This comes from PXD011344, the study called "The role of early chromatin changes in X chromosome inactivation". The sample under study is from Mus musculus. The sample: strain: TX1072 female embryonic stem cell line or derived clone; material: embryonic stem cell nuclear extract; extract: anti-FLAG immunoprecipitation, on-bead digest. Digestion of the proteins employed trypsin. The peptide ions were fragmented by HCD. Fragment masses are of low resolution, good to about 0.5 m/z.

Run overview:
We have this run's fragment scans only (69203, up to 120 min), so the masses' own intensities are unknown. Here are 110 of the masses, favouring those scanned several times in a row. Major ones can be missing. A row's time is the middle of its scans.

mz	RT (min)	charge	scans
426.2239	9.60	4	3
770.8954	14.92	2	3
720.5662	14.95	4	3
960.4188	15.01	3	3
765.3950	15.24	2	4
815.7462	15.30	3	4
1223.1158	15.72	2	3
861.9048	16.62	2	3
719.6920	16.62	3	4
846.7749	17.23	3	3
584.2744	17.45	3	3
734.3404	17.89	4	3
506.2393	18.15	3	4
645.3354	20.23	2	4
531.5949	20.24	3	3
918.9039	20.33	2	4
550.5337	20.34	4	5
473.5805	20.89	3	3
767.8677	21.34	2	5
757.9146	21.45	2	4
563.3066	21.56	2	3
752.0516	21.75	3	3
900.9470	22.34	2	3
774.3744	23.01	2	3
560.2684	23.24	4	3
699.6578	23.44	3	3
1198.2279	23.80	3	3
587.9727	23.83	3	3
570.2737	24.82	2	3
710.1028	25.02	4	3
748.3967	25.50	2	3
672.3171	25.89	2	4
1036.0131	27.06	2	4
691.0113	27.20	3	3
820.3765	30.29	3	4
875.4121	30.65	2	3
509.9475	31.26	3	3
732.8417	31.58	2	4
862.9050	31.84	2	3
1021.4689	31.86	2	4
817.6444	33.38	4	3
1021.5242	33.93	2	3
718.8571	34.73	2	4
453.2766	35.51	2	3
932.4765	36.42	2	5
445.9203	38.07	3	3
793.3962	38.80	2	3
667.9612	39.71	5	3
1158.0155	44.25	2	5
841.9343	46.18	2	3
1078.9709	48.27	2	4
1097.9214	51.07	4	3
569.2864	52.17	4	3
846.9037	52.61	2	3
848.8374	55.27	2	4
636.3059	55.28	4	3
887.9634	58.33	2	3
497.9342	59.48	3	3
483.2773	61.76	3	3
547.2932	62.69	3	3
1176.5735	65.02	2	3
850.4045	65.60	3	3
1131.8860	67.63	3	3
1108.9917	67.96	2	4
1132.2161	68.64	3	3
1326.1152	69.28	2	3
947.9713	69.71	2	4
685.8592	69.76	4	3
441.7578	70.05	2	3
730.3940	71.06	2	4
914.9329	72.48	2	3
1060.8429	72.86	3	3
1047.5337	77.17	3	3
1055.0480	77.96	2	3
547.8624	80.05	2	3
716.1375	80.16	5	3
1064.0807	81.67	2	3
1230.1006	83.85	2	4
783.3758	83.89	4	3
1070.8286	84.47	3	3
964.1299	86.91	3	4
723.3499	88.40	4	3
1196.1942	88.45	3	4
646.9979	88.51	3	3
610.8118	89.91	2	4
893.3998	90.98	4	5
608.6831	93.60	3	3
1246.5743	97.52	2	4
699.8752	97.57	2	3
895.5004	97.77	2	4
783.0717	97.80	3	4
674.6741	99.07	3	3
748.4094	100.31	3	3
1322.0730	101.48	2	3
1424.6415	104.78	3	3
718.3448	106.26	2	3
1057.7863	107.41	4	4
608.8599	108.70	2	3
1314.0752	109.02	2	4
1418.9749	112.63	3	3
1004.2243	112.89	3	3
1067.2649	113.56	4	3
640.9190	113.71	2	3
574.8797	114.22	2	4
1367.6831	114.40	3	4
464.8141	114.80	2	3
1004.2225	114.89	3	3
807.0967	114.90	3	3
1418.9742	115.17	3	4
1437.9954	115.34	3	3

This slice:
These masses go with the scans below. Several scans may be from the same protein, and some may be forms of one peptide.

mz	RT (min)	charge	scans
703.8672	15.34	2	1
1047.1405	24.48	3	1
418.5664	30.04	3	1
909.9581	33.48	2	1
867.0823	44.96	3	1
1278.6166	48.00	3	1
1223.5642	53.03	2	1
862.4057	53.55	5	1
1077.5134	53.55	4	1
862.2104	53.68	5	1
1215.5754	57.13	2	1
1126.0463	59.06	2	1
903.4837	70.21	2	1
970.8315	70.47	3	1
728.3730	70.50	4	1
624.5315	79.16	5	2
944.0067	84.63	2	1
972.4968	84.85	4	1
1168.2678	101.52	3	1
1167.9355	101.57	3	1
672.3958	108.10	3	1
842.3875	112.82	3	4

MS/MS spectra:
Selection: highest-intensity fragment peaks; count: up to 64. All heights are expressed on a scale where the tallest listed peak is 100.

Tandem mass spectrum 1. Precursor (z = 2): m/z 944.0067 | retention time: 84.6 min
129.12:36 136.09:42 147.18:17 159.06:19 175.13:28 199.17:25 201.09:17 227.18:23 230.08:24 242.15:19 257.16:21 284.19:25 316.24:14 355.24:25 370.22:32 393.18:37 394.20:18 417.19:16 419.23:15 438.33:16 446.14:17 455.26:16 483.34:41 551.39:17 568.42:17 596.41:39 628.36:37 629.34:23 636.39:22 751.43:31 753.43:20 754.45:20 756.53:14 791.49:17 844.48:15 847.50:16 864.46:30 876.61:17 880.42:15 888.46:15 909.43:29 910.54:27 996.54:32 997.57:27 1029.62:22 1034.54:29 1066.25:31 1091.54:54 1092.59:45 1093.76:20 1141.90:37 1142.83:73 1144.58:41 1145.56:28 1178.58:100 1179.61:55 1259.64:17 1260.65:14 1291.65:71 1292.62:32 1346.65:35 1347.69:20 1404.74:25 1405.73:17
Shortlist:
  LLGAQLLSGGLIDCNSGQK (99%)
From: Dystonin (Dst, Q91ZU6)
Peak assignments: y1-H2O = 129.12 | y1 = 147.18 | a2 = 199.17 | b2 = 227.18 | y2-H2O = 257.16 | b3 = 284.19 | b4 = 355.24 | y4 = 419.23 | a5 = 455.26 | b5 = 483.34 | a6 = 568.42 | b6 = 596.41 | y6 = 636.39 | y7 = 751.43 | y8 = 864.46 | y10 = 1034.54 | y11 = 1091.54 | y11 isotope = 1092.59 | y12 = 1178.58 | y12 isotope = 1179.61 | y13 = 1291.65 | y13 isotope = 1292.62 | y14 = 1404.74 | y14 isotope = 1405.73

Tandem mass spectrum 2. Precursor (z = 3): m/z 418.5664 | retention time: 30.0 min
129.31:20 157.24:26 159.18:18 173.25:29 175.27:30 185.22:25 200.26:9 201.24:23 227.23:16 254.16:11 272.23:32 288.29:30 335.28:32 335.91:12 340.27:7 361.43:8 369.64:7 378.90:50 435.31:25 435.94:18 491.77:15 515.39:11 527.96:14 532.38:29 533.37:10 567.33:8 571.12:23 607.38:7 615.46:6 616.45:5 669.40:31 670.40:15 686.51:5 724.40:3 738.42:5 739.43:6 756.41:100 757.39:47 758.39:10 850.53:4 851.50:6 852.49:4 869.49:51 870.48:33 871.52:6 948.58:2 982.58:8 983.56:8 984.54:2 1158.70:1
Shortlist:
  LSALLSHDELR (99%)
From: Dystonin (Dst, Q91ZU6)
Peak assignments: y1-H2O = 157.24 | a2 = 173.25 | y1 = 175.27 | b2 = 201.24 | b3-H2O = 254.16 | b3 = 272.23 | y2 = 288.29 | y5++ = 335.28 | y6++ = 378.90 | y7++ = 435.31 | y8++ = 491.77 | y4-NH3 = 515.39 | y4 = 532.38 | y4 isotope = 533.37 | b6-H2O = 567.33 | y10++ = 571.12 | y5 = 669.40 | y5 isotope = 670.40 | y6-H2O = 738.42 | y6-NH3 = 739.43 | y6 = 756.41 | y6 isotope = 757.39 | y7-H2O = 851.50 | y7 = 869.49 | y7 isotope = 870.48 | b9-H2O = 948.58 | y8 = 982.58

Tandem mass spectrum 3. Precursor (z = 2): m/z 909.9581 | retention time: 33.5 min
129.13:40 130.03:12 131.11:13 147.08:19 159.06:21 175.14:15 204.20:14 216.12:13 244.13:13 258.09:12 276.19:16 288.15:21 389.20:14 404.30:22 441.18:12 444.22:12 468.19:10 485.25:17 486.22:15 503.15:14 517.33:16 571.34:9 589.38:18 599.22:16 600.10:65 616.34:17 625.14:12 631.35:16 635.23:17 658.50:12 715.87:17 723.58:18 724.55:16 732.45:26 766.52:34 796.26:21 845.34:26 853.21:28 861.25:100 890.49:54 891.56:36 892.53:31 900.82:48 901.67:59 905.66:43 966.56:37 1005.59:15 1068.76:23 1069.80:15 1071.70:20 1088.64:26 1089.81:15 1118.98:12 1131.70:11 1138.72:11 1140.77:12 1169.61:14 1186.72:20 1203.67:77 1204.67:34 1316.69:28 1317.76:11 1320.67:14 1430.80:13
Shortlist:
  SAETNIDQDITNLKEK (99%)
From: Dystonin (Dst, Q91ZU6)
Peak assignments: y1-H2O = 129.13 | a2 = 131.11 | y1 = 147.08 | b2 = 159.06 | y2-H2O = 258.09 | y2 = 276.19 | b3 = 288.15 | b4 = 389.20 | y3 = 404.30 | b5-H2O = 485.25 | b5 = 503.15 | y4 = 517.33 | b6-NH3 = 599.22 | b6 = 616.34 | y5 = 631.35 | y12++ = 715.87 | y6 = 732.45 | y13++ = 766.52 | precursor-H2O++ = 900.82 | y9 = 1088.64 | y9 isotope = 1089.81 | y10 = 1203.67 | y10 isotope = 1204.67 | y11 = 1316.69 | y11 isotope = 1317.76 | y12 = 1430.80

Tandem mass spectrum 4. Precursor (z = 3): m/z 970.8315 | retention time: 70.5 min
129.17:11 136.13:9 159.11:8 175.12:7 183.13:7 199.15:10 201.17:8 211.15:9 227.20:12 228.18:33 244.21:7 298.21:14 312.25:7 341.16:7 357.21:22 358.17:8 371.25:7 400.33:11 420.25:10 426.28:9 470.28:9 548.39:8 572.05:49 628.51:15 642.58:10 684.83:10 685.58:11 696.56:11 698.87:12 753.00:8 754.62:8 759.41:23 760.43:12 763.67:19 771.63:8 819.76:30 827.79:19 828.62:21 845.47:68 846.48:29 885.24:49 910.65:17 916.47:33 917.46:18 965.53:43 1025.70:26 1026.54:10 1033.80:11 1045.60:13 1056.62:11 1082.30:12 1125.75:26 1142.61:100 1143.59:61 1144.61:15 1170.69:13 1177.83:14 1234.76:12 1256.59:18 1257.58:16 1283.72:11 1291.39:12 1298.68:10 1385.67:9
Shortlist:
  VQELKDKLSELLEENPEAPEAQSWK (99%)
From: Dystonin (Dst, Q91ZU6)
Peak assignments: y1-H2O = 129.17 | imm W = 159.11 | b2-NH3 = 211.15 | b2 = 228.18 | b3 = 357.21 | y3 = 420.25 | b4 = 470.28 | y4 = 548.39 | y10++ = 572.05 | b11++ = 642.58 | b12++ = 698.87 | b13-H2O++ = 754.62 | b13++ = 763.67 | y7 = 845.47 | y7 isotope = 846.48 | b15++ = 885.24 | y8 = 916.47 | y8 isotope = 917.46 | b18++ = 1033.80 | y9 = 1045.60 | b19++ = 1082.30 | y10 = 1142.61 | y10 isotope = 1143.59 | b10 = 1170.69 | y11 = 1256.59 | y11 isotope = 1257.58 | b11 = 1283.72 | y12 = 1385.67

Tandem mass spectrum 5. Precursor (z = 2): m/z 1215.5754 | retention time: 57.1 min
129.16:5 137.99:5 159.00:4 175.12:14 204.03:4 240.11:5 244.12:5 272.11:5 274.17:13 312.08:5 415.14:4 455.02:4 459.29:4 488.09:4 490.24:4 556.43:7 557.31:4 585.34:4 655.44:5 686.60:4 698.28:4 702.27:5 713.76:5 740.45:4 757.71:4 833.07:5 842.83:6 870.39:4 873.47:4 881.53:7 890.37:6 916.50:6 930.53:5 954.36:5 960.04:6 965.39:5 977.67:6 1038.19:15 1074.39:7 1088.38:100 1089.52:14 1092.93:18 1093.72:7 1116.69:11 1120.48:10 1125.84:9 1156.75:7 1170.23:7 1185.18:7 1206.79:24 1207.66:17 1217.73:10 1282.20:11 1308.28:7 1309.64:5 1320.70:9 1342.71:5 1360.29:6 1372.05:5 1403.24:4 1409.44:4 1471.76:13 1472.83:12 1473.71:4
Shortlist:
  SAEREEQEESVYNLYISEVR (90%)
From: Dystonin (Dst, Q91ZU6)
Peak assignments: b2 = 159.00 | y1 = 175.12 | y2 = 274.17 | y4 = 490.24 | y5-H2O = 585.34 | b6 = 702.27 | b9 = 1088.38 | b9 isotope = 1089.52 | y9 = 1156.75 | precursor-H2O++ = 1206.79 | y11 = 1342.71 | y12 = 1471.76 | y12 isotope = 1472.83

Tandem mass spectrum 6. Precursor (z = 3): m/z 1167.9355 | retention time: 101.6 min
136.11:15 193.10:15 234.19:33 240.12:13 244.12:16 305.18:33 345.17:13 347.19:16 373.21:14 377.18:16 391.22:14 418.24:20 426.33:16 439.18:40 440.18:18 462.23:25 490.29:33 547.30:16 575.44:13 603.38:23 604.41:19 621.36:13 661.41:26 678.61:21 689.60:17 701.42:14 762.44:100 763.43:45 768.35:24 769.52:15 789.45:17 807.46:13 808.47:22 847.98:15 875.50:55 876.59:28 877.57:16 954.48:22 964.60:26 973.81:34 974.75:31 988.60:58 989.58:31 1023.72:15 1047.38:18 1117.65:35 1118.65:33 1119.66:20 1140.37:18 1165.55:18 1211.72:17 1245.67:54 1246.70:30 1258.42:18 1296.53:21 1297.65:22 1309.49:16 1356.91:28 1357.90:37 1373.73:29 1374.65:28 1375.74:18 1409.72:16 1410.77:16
Shortlist:
  GYVGLIWPHSGEIFPTSSSLQQELITNELASK (99%)
From: Dystonin (Dst, Q91ZU6)
Peak assignments: imm Y = 136.11 | a2 = 193.10 | y2 = 234.19 | y3 = 305.18 | b4 = 377.18 | y4 = 418.24 | b5 = 490.29 | y5 = 547.30 | b6 = 603.38 | y6 = 661.41 | y7 = 762.44 | y7 isotope = 763.43 | b7 = 789.45 | y8 = 875.50 | y8 isotope = 876.59 | y18++ = 973.81 | y9 = 988.60 | y9 isotope = 989.58 | b9 = 1023.72 | y19++ = 1047.38 | y10 = 1117.65 | y11 = 1245.67 | y11 isotope = 1246.70 | b12 = 1296.53 | y12 = 1373.73 | y12 isotope = 1374.65 | b13 = 1409.72 | b13 isotope = 1410.77

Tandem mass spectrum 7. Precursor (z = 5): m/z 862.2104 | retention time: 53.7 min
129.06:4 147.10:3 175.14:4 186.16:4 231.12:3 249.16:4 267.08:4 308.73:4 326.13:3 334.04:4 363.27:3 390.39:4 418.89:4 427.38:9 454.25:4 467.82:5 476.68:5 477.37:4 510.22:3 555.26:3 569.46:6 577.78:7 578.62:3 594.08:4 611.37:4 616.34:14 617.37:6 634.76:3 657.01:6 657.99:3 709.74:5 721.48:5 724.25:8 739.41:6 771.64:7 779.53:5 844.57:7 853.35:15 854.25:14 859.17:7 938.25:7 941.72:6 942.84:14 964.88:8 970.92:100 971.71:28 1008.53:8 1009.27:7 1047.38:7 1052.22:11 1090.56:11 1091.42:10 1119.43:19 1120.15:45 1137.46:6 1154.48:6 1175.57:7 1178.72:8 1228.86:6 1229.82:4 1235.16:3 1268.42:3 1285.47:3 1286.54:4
Shortlist:
  EHGGETQNVSDMIPLDKTHSYSPLETQHGAGVFQPESAGR (90%)
From: Dystonin (Dst, Q91ZU6)
Peak assignments: y1 = 175.14 | b2-H2O = 249.16 | b2 = 267.08 | y4 = 390.39 | b8++ = 427.38 | b5 = 510.22 | b11++ = 577.78 | b6 = 611.37 | y6 = 616.34 | y6 isotope = 617.37 | b7 = 739.41 | b8 = 853.35 | y27-H2O+++ or y27-NH3+++ = 964.88 | y27+++ = 970.92 | y28+++ = 1008.53 | y10 = 1047.38 | y29+++ = 1052.22 | y30+++ = 1090.56 | y31+++ = 1119.43 | b11-NH3 = 1137.46 | b11 = 1154.48 | y12 = 1175.57 | y23++ = 1228.86 | b12 = 1285.47

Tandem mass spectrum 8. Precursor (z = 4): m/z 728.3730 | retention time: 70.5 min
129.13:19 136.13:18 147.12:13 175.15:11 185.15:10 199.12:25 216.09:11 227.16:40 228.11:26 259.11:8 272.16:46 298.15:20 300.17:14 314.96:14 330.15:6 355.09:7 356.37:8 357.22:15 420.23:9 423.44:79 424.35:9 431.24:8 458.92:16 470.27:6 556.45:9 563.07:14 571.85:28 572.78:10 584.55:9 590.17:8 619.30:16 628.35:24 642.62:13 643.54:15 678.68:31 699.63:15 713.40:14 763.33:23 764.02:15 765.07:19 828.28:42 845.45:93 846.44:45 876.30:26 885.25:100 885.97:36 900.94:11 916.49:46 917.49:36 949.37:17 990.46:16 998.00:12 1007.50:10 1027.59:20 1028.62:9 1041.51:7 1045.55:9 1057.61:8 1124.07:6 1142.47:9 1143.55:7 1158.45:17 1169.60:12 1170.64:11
Same neutral mass as scan 4, at another charge and at about the same time. Recurring here: that scan's b13++, b15++, y3, y7, y8, y9, y10 and y10++.
Shortlist:
  VQELKDKLSELLEENPEAPEAQSWK (99%)
From: Dystonin (Dst, Q91ZU6)
Peak assignments: y1-H2O = 129.13 | y1 = 147.12 | b3 = 357.22 | y3 = 420.23 | y7++ = 423.44 | y8++ = 458.92 | b4 = 470.27 | y10++ = 571.85 | y5 = 619.30 | b11++ = 642.62 | b6 = 713.40 | b13++ = 763.33 | b20+++ = 765.07 | b14++ = 828.28 | y7 = 845.45 | y7 isotope = 846.44 | b15++ = 885.25 | y8 = 916.49 | b17++ = 998.00 | b9 = 1041.51 | y9 = 1045.55 | y10 = 1142.47 | y10 isotope = 1143.55

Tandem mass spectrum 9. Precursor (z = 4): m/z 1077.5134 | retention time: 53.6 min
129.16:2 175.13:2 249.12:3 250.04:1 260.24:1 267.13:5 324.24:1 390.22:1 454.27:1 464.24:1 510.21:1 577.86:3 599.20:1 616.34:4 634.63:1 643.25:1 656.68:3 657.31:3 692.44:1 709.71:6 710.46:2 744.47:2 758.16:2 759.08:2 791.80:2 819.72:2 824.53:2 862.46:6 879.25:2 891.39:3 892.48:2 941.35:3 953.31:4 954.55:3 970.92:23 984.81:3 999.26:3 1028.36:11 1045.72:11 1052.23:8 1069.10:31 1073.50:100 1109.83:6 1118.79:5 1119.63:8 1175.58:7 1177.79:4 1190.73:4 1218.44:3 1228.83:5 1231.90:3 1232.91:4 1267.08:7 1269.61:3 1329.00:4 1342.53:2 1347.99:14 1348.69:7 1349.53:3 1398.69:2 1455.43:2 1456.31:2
Same neutral mass as scan 7, at another charge and at about the same time. Recurring here: that scan's b11++, y1, y4, y6, y12, y23++, y27+++ and y31+++.
Shortlist:
  EHGGETQNVSDMIPLDKTHSYSPLETQHGAGVFQPESAGR (90%)
From: Dystonin (Dst, Q91ZU6)
Peak assignments: y1 = 175.13 | b2-H2O = 249.12 | b2 = 267.13 | y4 = 390.22 | b5 = 510.21 | b11++ = 577.86 | y6 = 616.34 | y7 = 744.47 | y8 = 891.39 | y8 isotope = 892.48 | y27+++ = 970.92 | b19++ = 1045.72 | y21++ = 1109.83 | y31+++ = 1119.63 | y12 = 1175.58 | y23++ = 1228.83 | y38+++ = 1347.99 | b13 = 1398.69 | y27++ = 1455.43

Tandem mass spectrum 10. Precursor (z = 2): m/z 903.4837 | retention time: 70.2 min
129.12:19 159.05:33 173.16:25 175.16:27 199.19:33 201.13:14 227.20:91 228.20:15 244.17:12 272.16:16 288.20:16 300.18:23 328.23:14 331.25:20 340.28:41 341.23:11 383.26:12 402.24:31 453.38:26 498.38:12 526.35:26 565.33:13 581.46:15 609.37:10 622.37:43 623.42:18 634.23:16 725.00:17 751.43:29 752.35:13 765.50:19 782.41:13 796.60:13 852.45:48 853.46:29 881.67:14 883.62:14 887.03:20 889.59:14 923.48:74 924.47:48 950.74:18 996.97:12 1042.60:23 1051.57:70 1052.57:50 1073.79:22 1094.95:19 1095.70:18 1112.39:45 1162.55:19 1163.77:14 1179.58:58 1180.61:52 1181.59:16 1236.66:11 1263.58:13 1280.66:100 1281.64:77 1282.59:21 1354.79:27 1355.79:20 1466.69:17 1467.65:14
Shortlist:
  LLLWTQQATEGYAGVR (99%)
From: Dystonin (Dst, Q91ZU6)
Peak assignments: imm W = 159.05 | y1 = 175.16 | a2 = 199.19 | b2 = 227.20 | y3 = 331.25 | b3 = 340.28 | y4 = 402.24 | y9-H2O++ = 453.38 | a4 = 498.38 | b4 = 526.35 | y5 = 565.33 | y11-H2O++ = 581.46 | b5-H2O = 609.37 | y6 = 622.37 | y6 isotope = 623.42 | y13-H2O++ = 725.00 | y7 = 751.43 | y7 isotope = 752.35 | y8 = 852.45 | y8 isotope = 853.46 | b7 = 883.62 | y9 = 923.48 | y9 isotope = 924.47 | y10 = 1051.57 | y10 isotope = 1052.57 | y11-NH3 = 1162.55 | y11 = 1179.58 | y11 isotope = 1180.61 | y12-NH3 = 1263.58 | y12 = 1280.66 | y12 isotope = 1281.64 | y13 = 1466.69 | y13 isotope = 1467.65

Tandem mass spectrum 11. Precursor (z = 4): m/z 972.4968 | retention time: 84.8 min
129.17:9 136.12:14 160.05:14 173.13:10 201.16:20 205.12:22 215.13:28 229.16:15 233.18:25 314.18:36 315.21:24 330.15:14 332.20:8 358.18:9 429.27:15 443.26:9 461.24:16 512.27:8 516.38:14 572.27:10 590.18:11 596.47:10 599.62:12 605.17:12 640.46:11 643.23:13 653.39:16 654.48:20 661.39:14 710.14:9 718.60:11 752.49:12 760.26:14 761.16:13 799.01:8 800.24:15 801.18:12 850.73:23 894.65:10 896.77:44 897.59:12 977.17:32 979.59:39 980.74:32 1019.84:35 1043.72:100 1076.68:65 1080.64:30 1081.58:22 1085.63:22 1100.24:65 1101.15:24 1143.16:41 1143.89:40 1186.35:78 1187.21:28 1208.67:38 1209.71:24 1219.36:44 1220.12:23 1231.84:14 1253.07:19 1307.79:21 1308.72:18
Shortlist:
  MTVEEAVAEGVIDRDTASSILTYQVQTGGIVHSNPAK (99%)
From: Dystonin (Dst, Q91ZU6)
Peak assignments: y1-H2O = 129.17 | imm Y = 136.12 | y2-NH3 = 201.16 | a2 = 205.12 | b2-H2O or y4++ = 215.13 | b2 = 233.18 | b3-H2O = 314.18 | y3 = 315.21 | b3 = 332.20 | y4 = 429.27 | b4-H2O = 443.26 | b4 = 461.24 | y5 = 516.38 | b5-H2O = 572.27 | b5 = 590.18 | y6 = 653.39 | y13++ = 654.48 | b6 = 661.39 | y14++ or y21-H2O+++ = 718.60 | y7 = 752.49 | b7 = 760.26 | y16++ = 850.73 | b17++ = 894.65 | y10 = 979.59 | y29+++ = 1019.84 | y31+++ = 1076.68 | y11 = 1080.64 | y11 isotope = 1081.58 | b21-H2O++ = 1085.63 | y32+++ = 1100.24 | y33+++ = 1143.16 | y34+++ = 1186.35 | y12 = 1208.67 | y12 isotope = 1209.71 | y35+++ = 1219.36 | y13 = 1307.79 | y13 isotope = 1308.72

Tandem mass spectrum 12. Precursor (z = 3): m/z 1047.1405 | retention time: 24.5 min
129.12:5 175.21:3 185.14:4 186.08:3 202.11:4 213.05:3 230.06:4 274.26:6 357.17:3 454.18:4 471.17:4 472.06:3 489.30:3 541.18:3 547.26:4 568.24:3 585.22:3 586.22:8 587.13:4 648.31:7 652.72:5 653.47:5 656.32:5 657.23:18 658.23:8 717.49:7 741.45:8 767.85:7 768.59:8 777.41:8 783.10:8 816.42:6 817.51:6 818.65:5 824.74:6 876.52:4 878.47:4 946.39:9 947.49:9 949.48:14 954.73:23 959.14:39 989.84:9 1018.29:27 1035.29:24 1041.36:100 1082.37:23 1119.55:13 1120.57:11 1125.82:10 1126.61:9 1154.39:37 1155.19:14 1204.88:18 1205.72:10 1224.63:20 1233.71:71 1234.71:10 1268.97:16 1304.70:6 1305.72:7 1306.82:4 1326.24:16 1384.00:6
Shortlist: not identified

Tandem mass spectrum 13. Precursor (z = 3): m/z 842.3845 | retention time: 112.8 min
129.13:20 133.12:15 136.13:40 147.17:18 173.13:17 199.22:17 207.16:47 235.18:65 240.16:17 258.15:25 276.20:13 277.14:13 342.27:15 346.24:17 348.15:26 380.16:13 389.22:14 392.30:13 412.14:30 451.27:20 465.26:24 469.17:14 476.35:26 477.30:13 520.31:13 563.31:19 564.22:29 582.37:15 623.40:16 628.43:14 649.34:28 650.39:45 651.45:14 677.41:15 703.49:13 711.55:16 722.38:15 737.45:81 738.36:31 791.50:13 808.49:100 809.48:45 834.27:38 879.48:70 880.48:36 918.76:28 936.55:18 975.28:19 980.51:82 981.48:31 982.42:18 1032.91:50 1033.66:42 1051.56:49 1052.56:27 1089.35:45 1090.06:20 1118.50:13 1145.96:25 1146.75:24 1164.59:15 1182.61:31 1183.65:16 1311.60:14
Shortlist:
  SSDSSSKEKCSNGLQQCLQHTEK as its M+1 isotope (40%)
  SSDSSSKEKCSN[Deamidated]GLQQCLQHTEK (5%)
From: Dystonin (Dst, Q91ZU6), if the peptide is right
Peak assignments (top candidate): y1-H2O = 129.13 | y1 = 147.17 | y2 = 276.20 | b10++ = 520.31 | b11++ = 564.22 | b18+++ = 628.43 | b13++ = 649.34 | b8 = 808.49 | b8 isotope = 809.48 | b16++ = 834.27 | b9 = 936.55 | y20++ = 1118.50

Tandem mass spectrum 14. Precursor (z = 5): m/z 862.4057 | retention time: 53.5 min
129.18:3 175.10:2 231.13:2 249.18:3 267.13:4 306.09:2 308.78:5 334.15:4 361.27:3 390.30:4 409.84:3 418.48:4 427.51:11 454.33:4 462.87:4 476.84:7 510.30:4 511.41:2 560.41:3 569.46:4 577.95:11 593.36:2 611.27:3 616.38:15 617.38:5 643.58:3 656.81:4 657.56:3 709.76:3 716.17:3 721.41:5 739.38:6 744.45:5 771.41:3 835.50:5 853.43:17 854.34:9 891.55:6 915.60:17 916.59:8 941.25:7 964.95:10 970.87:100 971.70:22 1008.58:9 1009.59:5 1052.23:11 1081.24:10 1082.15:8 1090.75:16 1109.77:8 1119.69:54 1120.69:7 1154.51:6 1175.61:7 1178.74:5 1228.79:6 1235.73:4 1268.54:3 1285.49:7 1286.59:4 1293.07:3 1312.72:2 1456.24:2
Shortlist:
  EHGGETQNVSDMIPLDKTHSYSPLETQHGAGVFQPESAGR as its M+1 isotope (60%)
  EHGGETQNVSDMIPLDKTHSYSPLETQ[Deamidated]HGAGVFQPESAGR (15%)
From: Dystonin (Dst, Q91ZU6), if the peptide is right
Peak assignments (top candidate): y1 = 175.10 | b2-H2O = 249.18 | b2 = 267.13 | y6++ = 308.78 | y4 = 390.30 | b8++ = 427.51 | b9++ = 476.84 | b5 = 510.30 | b11++ = 577.95 | b6-H2O = 593.36 | b6 = 611.27 | y6 = 616.38 | y6 isotope = 617.38 | b7 = 739.38 | y7 = 744.45 | y15++ = 771.41 | b8-H2O = 835.50 | b8 = 853.43 | b8 isotope = 854.34 | y8 = 891.55 | y27-NH3+++ or y27-H2O+++ = 964.95 | y27+++ = 970.87 | y28+++ = 1008.58 | y29+++ = 1052.23 | y21++ = 1109.77 | y31+++ = 1119.69 | b11 = 1154.51 | y12 = 1175.61 | y23++ = 1228.79 | b12-NH3 = 1268.54 | b12 = 1285.49 | b12 isotope = 1286.59 | y13 = 1312.72

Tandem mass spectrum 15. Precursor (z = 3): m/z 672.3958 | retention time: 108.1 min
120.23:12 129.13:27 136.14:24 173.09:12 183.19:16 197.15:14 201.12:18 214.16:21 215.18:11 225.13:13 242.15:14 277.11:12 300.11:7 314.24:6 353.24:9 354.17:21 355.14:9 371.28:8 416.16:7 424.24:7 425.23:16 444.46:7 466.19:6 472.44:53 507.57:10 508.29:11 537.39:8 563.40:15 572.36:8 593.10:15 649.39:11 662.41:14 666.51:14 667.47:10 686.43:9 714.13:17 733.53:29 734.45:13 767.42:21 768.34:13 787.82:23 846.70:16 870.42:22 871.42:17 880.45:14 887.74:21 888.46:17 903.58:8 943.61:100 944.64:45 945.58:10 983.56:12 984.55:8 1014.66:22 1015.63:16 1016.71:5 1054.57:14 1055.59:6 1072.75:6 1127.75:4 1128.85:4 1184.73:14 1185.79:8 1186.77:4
Shortlist:
  QLEAFELGLAPIAVFLRK (99%)
From: Dystonin (Dst, Q91ZU6)
Peak assignments: imm F = 120.23 | y1-H2O = 129.13 | a2 = 214.16 | b2-NH3 = 225.13 | b2 = 242.15 | b3-H2O = 353.24 | b3-NH3 = 354.17 | b3 = 371.28 | b4-H2O = 424.24 | b4-NH3 = 425.23 | y8++ = 472.44 | y9++ = 508.29 | y4 = 563.40 | b5-NH3 = 572.36 | y11++ = 593.10 | y12++ = 649.39 | y5 = 662.41 | precursor-H2O+++ = 666.51 | y13++ = 714.13 | y6 = 733.53 | y6 isotope = 734.45 | y14++ = 787.82 | y7 = 846.70 | b8-H2O = 870.42 | y16++ = 887.74 | b8 = 888.46 | y8 = 943.61 | y8 isotope = 944.64 | b9-H2O = 983.56 | b9-H2O isotope = 984.55 | y9 = 1014.66 | y9 isotope = 1015.63 | b10-H2O = 1054.57 | b10 = 1072.75 | y10 = 1127.75 | y11 = 1184.73 | y11 isotope = 1185.79

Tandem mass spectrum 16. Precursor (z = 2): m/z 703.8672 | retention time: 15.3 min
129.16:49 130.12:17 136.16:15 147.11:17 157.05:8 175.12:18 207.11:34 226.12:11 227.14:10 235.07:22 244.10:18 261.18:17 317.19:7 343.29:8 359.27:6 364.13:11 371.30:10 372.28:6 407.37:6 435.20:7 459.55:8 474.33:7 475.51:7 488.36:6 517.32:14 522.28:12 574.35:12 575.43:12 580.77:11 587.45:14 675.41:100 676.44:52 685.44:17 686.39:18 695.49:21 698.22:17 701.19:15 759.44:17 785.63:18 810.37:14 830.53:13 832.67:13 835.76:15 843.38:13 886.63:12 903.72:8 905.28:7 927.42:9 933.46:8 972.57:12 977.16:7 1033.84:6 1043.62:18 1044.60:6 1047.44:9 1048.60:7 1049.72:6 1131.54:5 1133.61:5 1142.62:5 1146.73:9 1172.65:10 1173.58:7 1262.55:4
Shortlist:
  SFEAELKQNVNK (99%)
From: Dystonin (Dst, Q91ZU6)
Peak assignments: y1-H2O = 129.16 | y1 = 147.11 | a2 = 207.11 | b2 = 235.07 | y2-NH3 = 244.10 | y2 = 261.18 | y3-NH3 = 343.29 | b3 = 364.13 | b4 = 435.20 | y4 = 474.33 | y9++ = 522.28 | y7 = 843.38 | b8 = 933.46 | y8 = 972.57 | y9 = 1043.62 | y9 isotope = 1044.60 | b9 = 1047.44 | b9 isotope = 1048.60 | b10 = 1146.73 | y10 = 1172.65 | y10 isotope = 1173.58

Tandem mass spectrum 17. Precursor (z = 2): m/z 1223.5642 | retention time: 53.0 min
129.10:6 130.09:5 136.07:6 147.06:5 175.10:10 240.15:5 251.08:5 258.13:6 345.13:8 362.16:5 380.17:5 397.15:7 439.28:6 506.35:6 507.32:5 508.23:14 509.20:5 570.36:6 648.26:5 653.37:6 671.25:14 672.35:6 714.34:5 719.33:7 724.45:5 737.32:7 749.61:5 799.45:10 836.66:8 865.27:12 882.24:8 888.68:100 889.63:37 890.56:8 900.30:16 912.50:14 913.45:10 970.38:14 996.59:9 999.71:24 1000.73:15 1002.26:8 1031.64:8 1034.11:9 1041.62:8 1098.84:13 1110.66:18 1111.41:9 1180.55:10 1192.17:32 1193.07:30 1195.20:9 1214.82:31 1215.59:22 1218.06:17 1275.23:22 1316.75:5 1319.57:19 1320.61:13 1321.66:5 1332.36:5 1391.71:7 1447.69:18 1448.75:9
Shortlist:
  YSEQYSAAVKDYELQTMTYR (99%)
From: Dystonin (Dst, Q91ZU6)
Peak assignments: y1 = 175.10 | b2 = 251.08 | b3-H2O = 362.16 | b3 = 380.17 | y3 = 439.28 | b4 = 508.23 | b4 isotope = 509.20 | y4 = 570.36 | b5 or y5 = 671.25 | y11++ = 724.45 | y6 = 799.45 | b8-H2O = 882.24 | y15++ or b15++ = 888.68 | b8 = 900.30 | y7 = 912.50 | y7 isotope = 913.45 | y17++ = 1034.11 | y8 = 1041.62 | y18++ = 1098.84 | precursor-H2O++ = 1214.82 | y10 = 1319.57 | y10 isotope = 1320.61 | y11 = 1447.69 | y11 isotope = 1448.75

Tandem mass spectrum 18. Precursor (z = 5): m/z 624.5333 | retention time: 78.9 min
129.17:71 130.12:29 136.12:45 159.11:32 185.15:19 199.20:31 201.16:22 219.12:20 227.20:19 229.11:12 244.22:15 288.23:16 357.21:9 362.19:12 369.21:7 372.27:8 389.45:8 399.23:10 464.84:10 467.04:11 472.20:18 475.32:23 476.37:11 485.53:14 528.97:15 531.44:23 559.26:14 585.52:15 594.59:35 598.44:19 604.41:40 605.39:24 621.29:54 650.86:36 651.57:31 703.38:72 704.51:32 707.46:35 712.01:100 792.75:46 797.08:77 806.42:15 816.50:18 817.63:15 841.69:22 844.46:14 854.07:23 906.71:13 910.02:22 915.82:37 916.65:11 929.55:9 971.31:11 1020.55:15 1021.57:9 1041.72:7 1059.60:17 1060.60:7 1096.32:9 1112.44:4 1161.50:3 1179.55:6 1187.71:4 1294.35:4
Shortlist:
  KDMTDISHSYEDLGLLLKDKIVELNTK (99%)
From: Dystonin (Dst, Q91ZU6)
Peak assignments: y1-H2O = 129.17 | imm Y = 136.12 | b2-NH3 = 227.20 | b2 = 244.22 | b3-H2O = 357.21 | y3 = 362.19 | b8++ = 464.84 | y4 = 475.32 | y14+++ = 528.97 | y10++ = 594.59 | y5 = 604.41 | precursor-H2O^5 = 621.29 | y11++ = 650.86 | y6 = 703.38 | y6 isotope = 704.51 | y12++ = 707.46 | b12++ = 712.01 | y14++ = 792.75 | b14++ = 797.08 | y7 = 816.50 | b15-H2O++ = 844.46 | y16++ = 906.71 | b16++ = 910.02 | y24+++ = 915.82 | y17++ = 971.31 | y9-H2O = 1041.72 | y9 = 1059.60 | y9 isotope = 1060.60 | y19++ = 1096.32 | b10-NH3 = 1161.50 | y10 = 1187.71

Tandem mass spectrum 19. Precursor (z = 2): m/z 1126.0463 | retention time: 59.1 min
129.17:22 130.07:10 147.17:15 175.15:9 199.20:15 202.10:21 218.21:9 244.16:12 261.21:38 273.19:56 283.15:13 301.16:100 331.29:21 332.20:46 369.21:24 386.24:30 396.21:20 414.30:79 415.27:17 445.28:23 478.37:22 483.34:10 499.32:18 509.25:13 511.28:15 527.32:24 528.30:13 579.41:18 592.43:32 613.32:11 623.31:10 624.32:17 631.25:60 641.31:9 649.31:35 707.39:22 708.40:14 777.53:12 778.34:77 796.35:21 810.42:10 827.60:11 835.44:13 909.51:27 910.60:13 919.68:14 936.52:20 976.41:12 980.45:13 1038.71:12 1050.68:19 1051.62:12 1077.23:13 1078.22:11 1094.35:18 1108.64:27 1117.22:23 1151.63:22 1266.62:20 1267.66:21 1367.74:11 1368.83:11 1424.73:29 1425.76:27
Shortlist:
  SGGVILNGEGTDTNTQDFLANK (99%)
From: Dystonin (Dst, Q91ZU6)
Peak assignments: y1-H2O = 129.17 | y1 = 147.17 | b3 = 202.10 | y2-NH3 = 244.16 | y2 = 261.21 | a4 = 273.19 | b4-H2O = 283.15 | b4 = 301.16 | y3 = 332.20 | a5 = 386.24 | b5-H2O = 396.21 | b5 = 414.30 | b5 isotope = 415.27 | y4 = 445.28 | a6 = 499.32 | b6-H2O = 509.25 | b6 = 527.32 | y5 = 592.43 | a7 = 613.32 | b7-H2O = 623.31 | b7-NH3 = 624.32 | b7 = 641.31 | y6 = 707.39 | y14++ = 777.53 | b9-NH3 = 810.42 | b9 = 827.60 | y7 = 835.44 | y17++ = 919.68 | y8 = 936.52 | y9 = 1050.68 | y9 isotope = 1051.62 | precursor-H2O++ = 1117.22 | y10 = 1151.63 | y11 = 1266.62 | y12 = 1367.74 | y12 isotope = 1368.83 | y13 = 1424.73 | y13 isotope = 1425.76

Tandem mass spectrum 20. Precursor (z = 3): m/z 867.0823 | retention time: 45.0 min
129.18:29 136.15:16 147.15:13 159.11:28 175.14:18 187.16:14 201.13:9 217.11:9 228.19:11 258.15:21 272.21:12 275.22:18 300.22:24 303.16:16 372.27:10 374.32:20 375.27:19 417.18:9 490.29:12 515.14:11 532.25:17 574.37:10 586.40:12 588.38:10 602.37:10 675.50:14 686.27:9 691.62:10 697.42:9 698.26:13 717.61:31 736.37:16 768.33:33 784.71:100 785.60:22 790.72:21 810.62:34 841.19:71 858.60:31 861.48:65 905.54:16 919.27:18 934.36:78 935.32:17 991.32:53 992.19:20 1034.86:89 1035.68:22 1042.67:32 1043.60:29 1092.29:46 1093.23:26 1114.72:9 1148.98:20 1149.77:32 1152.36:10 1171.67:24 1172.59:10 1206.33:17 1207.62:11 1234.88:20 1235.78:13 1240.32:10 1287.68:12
Shortlist:
  MGNNDSNGELPRPENLADTTVVQK (99%)
From: Dystonin (Dst, Q91ZU6)
Peak assignments: y1 = 147.15 | y2 or a3 = 275.22 | b3 = 303.16 | y3 = 374.32 | b4 = 417.18 | b5 = 532.25 | y5 = 574.37 | b6-NH3 = 602.37 | y6 = 675.50 | y13++ = 736.37 | y14++ = 784.71 | y7 = 790.72 | y15++ = 841.19 | b17++ or y16++ = 905.54 | b9 = 919.27 | y17++ = 934.36 | y18++ = 991.32 | y19++ = 1034.86 | y20++ = 1092.29 | y22++ = 1206.33 | y23++ = 1234.88

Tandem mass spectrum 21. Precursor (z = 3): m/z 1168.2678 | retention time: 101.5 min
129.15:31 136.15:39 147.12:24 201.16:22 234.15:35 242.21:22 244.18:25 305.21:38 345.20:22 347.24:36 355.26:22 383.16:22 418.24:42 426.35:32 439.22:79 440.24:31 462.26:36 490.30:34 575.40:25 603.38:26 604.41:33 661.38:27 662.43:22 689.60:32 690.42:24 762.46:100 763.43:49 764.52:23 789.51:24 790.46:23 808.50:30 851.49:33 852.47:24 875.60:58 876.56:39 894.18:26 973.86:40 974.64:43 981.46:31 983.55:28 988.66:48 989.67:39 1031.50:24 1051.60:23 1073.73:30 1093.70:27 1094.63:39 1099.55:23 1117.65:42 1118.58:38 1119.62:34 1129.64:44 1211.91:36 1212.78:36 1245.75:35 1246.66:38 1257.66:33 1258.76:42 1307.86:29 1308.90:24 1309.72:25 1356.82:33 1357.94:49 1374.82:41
Shortlist:
  GYVGLIWPHSGEIFPTSSSLQ[Deamidated]QELITNELASK (25%)
  GYVGLIWPHSGEIFPTSSSLQQELITN[Deamidated]ELASK (25%)
  GYVGLIWPHSGEIFPTSSSLQQ[Deamidated]ELITNELASK (25%)
  GYVGLIWPHSGEIFPTSSSLQQELITNELASK as its M+1 isotope (20%)
From: Dystonin (Dst, Q91ZU6)
Peak assignments (top candidate): y1-H2O = 129.15 | imm Y = 136.15 | y1 = 147.12 | y2 = 234.15 | y3 = 305.21 | y4 = 418.24 | b5 = 490.30 | a6 or b11-H2O++ = 575.40 | b6 = 603.38 | y6 = 661.38 | y7 = 762.46 | y7 isotope = 763.43 | b7 = 789.51 | y8 = 875.60 | y8 isotope = 876.56 | y18++ = 973.86 | y9 = 988.66 | y9 isotope = 989.67 | y10-H2O = 1099.55 | y10 = 1117.65 | b21++ = 1129.64 | y11 = 1245.75 | y25++ = 1357.94 | y12 = 1374.82

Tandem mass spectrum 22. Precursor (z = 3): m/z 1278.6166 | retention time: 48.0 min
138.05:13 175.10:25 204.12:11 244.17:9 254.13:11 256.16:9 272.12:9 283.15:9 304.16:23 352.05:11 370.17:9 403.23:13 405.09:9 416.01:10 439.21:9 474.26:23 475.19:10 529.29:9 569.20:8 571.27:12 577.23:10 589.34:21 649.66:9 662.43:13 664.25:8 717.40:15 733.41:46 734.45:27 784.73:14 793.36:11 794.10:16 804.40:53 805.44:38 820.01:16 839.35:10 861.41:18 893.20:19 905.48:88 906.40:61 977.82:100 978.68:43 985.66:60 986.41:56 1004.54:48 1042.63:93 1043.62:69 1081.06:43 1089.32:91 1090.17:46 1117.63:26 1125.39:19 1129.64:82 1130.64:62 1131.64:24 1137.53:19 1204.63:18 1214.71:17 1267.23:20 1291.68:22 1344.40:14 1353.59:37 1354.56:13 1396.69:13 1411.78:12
Shortlist:
  RPSFSSAPVISPASNSAPANSNSNSNSSLVTSQDAVER as its M+1 isotope (60%)
  RPSFSSAPVISPASNSAPANSNSNSN[Deamidated]SSLVTSQDAVER (5%)
  RPSFSSAPVISPASNSAPANSN[Deamidated]SNSNSSLVTSQDAVER (5%)
  RPSFSSAPVISPASNSAPAN[Deamidated]SNSNSNSSLVTSQDAVER (5%)
From: Protein strawberry notch homolog 1 (Sbno1, Q689Z5), if the peptide is right
Peak assignments (top candidate): y1 = 175.10 | b2 = 254.13 | y2 = 304.16 | y3 = 403.23 | b8++ = 416.01 | y4 = 474.26 | y4 isotope = 475.19 | y5-H2O = 571.27 | y5 = 589.34 | b13++ = 649.66 | b6 = 662.43 | y6 = 717.40 | b7 = 733.41 | b7 isotope = 734.45 | b16++ = 793.36 | y7 = 804.40 | y8 = 905.48 | y8 isotope = 906.40 | y9 = 1004.54 | b10 = 1042.63 | b10 isotope = 1043.62 | y21++ = 1089.32 | y10 = 1117.63 | b11 = 1129.64 | b11 isotope = 1130.64 | y11 = 1204.63 | b25++ = 1214.71 | y12 = 1291.68

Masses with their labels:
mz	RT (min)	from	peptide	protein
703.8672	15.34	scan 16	SFEAELKQNVNK	Dst
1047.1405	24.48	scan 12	unassigned	-
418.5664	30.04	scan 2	LSALLSHDELR	Dst
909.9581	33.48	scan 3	SAETNIDQDITNLKEK	Dst
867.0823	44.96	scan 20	MGNNDSNGELPRPENLADTTVVQK	Dst
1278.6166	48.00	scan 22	RPSFSSAPVISPASNSAPANSNSNSNSSLVTSQDAVER as its M+1 isotope (uncertain)	Sbno1, if the peptide is right
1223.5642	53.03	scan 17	YSEQYSAAVKDYELQTMTYR	Dst
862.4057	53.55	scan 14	EHGGETQNVSDMIPLDKTHSYSPLETQHGAGVFQPESAGR as its M+1 isotope (uncertain)	Dst, if the peptide is right
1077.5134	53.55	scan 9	EHGGETQNVSDMIPLDKTHSYSPLETQHGAGVFQPESAGR	Dst
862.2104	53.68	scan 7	EHGGETQNVSDMIPLDKTHSYSPLETQHGAGVFQPESAGR	Dst
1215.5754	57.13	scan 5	SAEREEQEESVYNLYISEVR	Dst
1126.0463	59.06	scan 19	SGGVILNGEGTDTNTQDFLANK	Dst
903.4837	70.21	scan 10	LLLWTQQATEGYAGVR	Dst
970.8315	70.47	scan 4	VQELKDKLSELLEENPEAPEAQSWK	Dst
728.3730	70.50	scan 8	VQELKDKLSELLEENPEAPEAQSWK	Dst
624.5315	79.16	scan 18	KDMTDISHSYEDLGLLLKDKIVELNTK	Dst
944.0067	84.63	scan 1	LLGAQLLSGGLIDCNSGQK	Dst
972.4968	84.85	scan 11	MTVEEAVAEGVIDRDTASSILTYQVQTGGIVHSNPAK	Dst
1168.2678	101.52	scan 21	GYVGLIWPHSGEIFPTSSSLQ[Deamidated]QELITNELASK (modification uncertain)	Dst
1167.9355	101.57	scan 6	GYVGLIWPHSGEIFPTSSSLQQELITNELASK	Dst
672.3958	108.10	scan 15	QLEAFELGLAPIAVFLRK	Dst
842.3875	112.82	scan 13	SSDSSSKEKCSNGLQQCLQHTEK as its M+1 isotope (only a guess)	Dst, if the peptide is right

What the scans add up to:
- Scans 1, 2, 3, 4, 5, 6, 7, 8, 9, 10, 11, 15, 16, 17, 18, 19, 20 and 21: 15 peptides of Dystonin (Dst, Q91ZU6). These scans cover residues 157-172, 1053-1072, 1353-1372, 1773-1828, 1855-1886, 2094-2117, 2206-2216, 2610-2649, 3360-3377, 4388-4409, 4416-4442, 4491-4527 and 6382-6397 of its 7393 residues. Scans 13 and 14 may belong here too.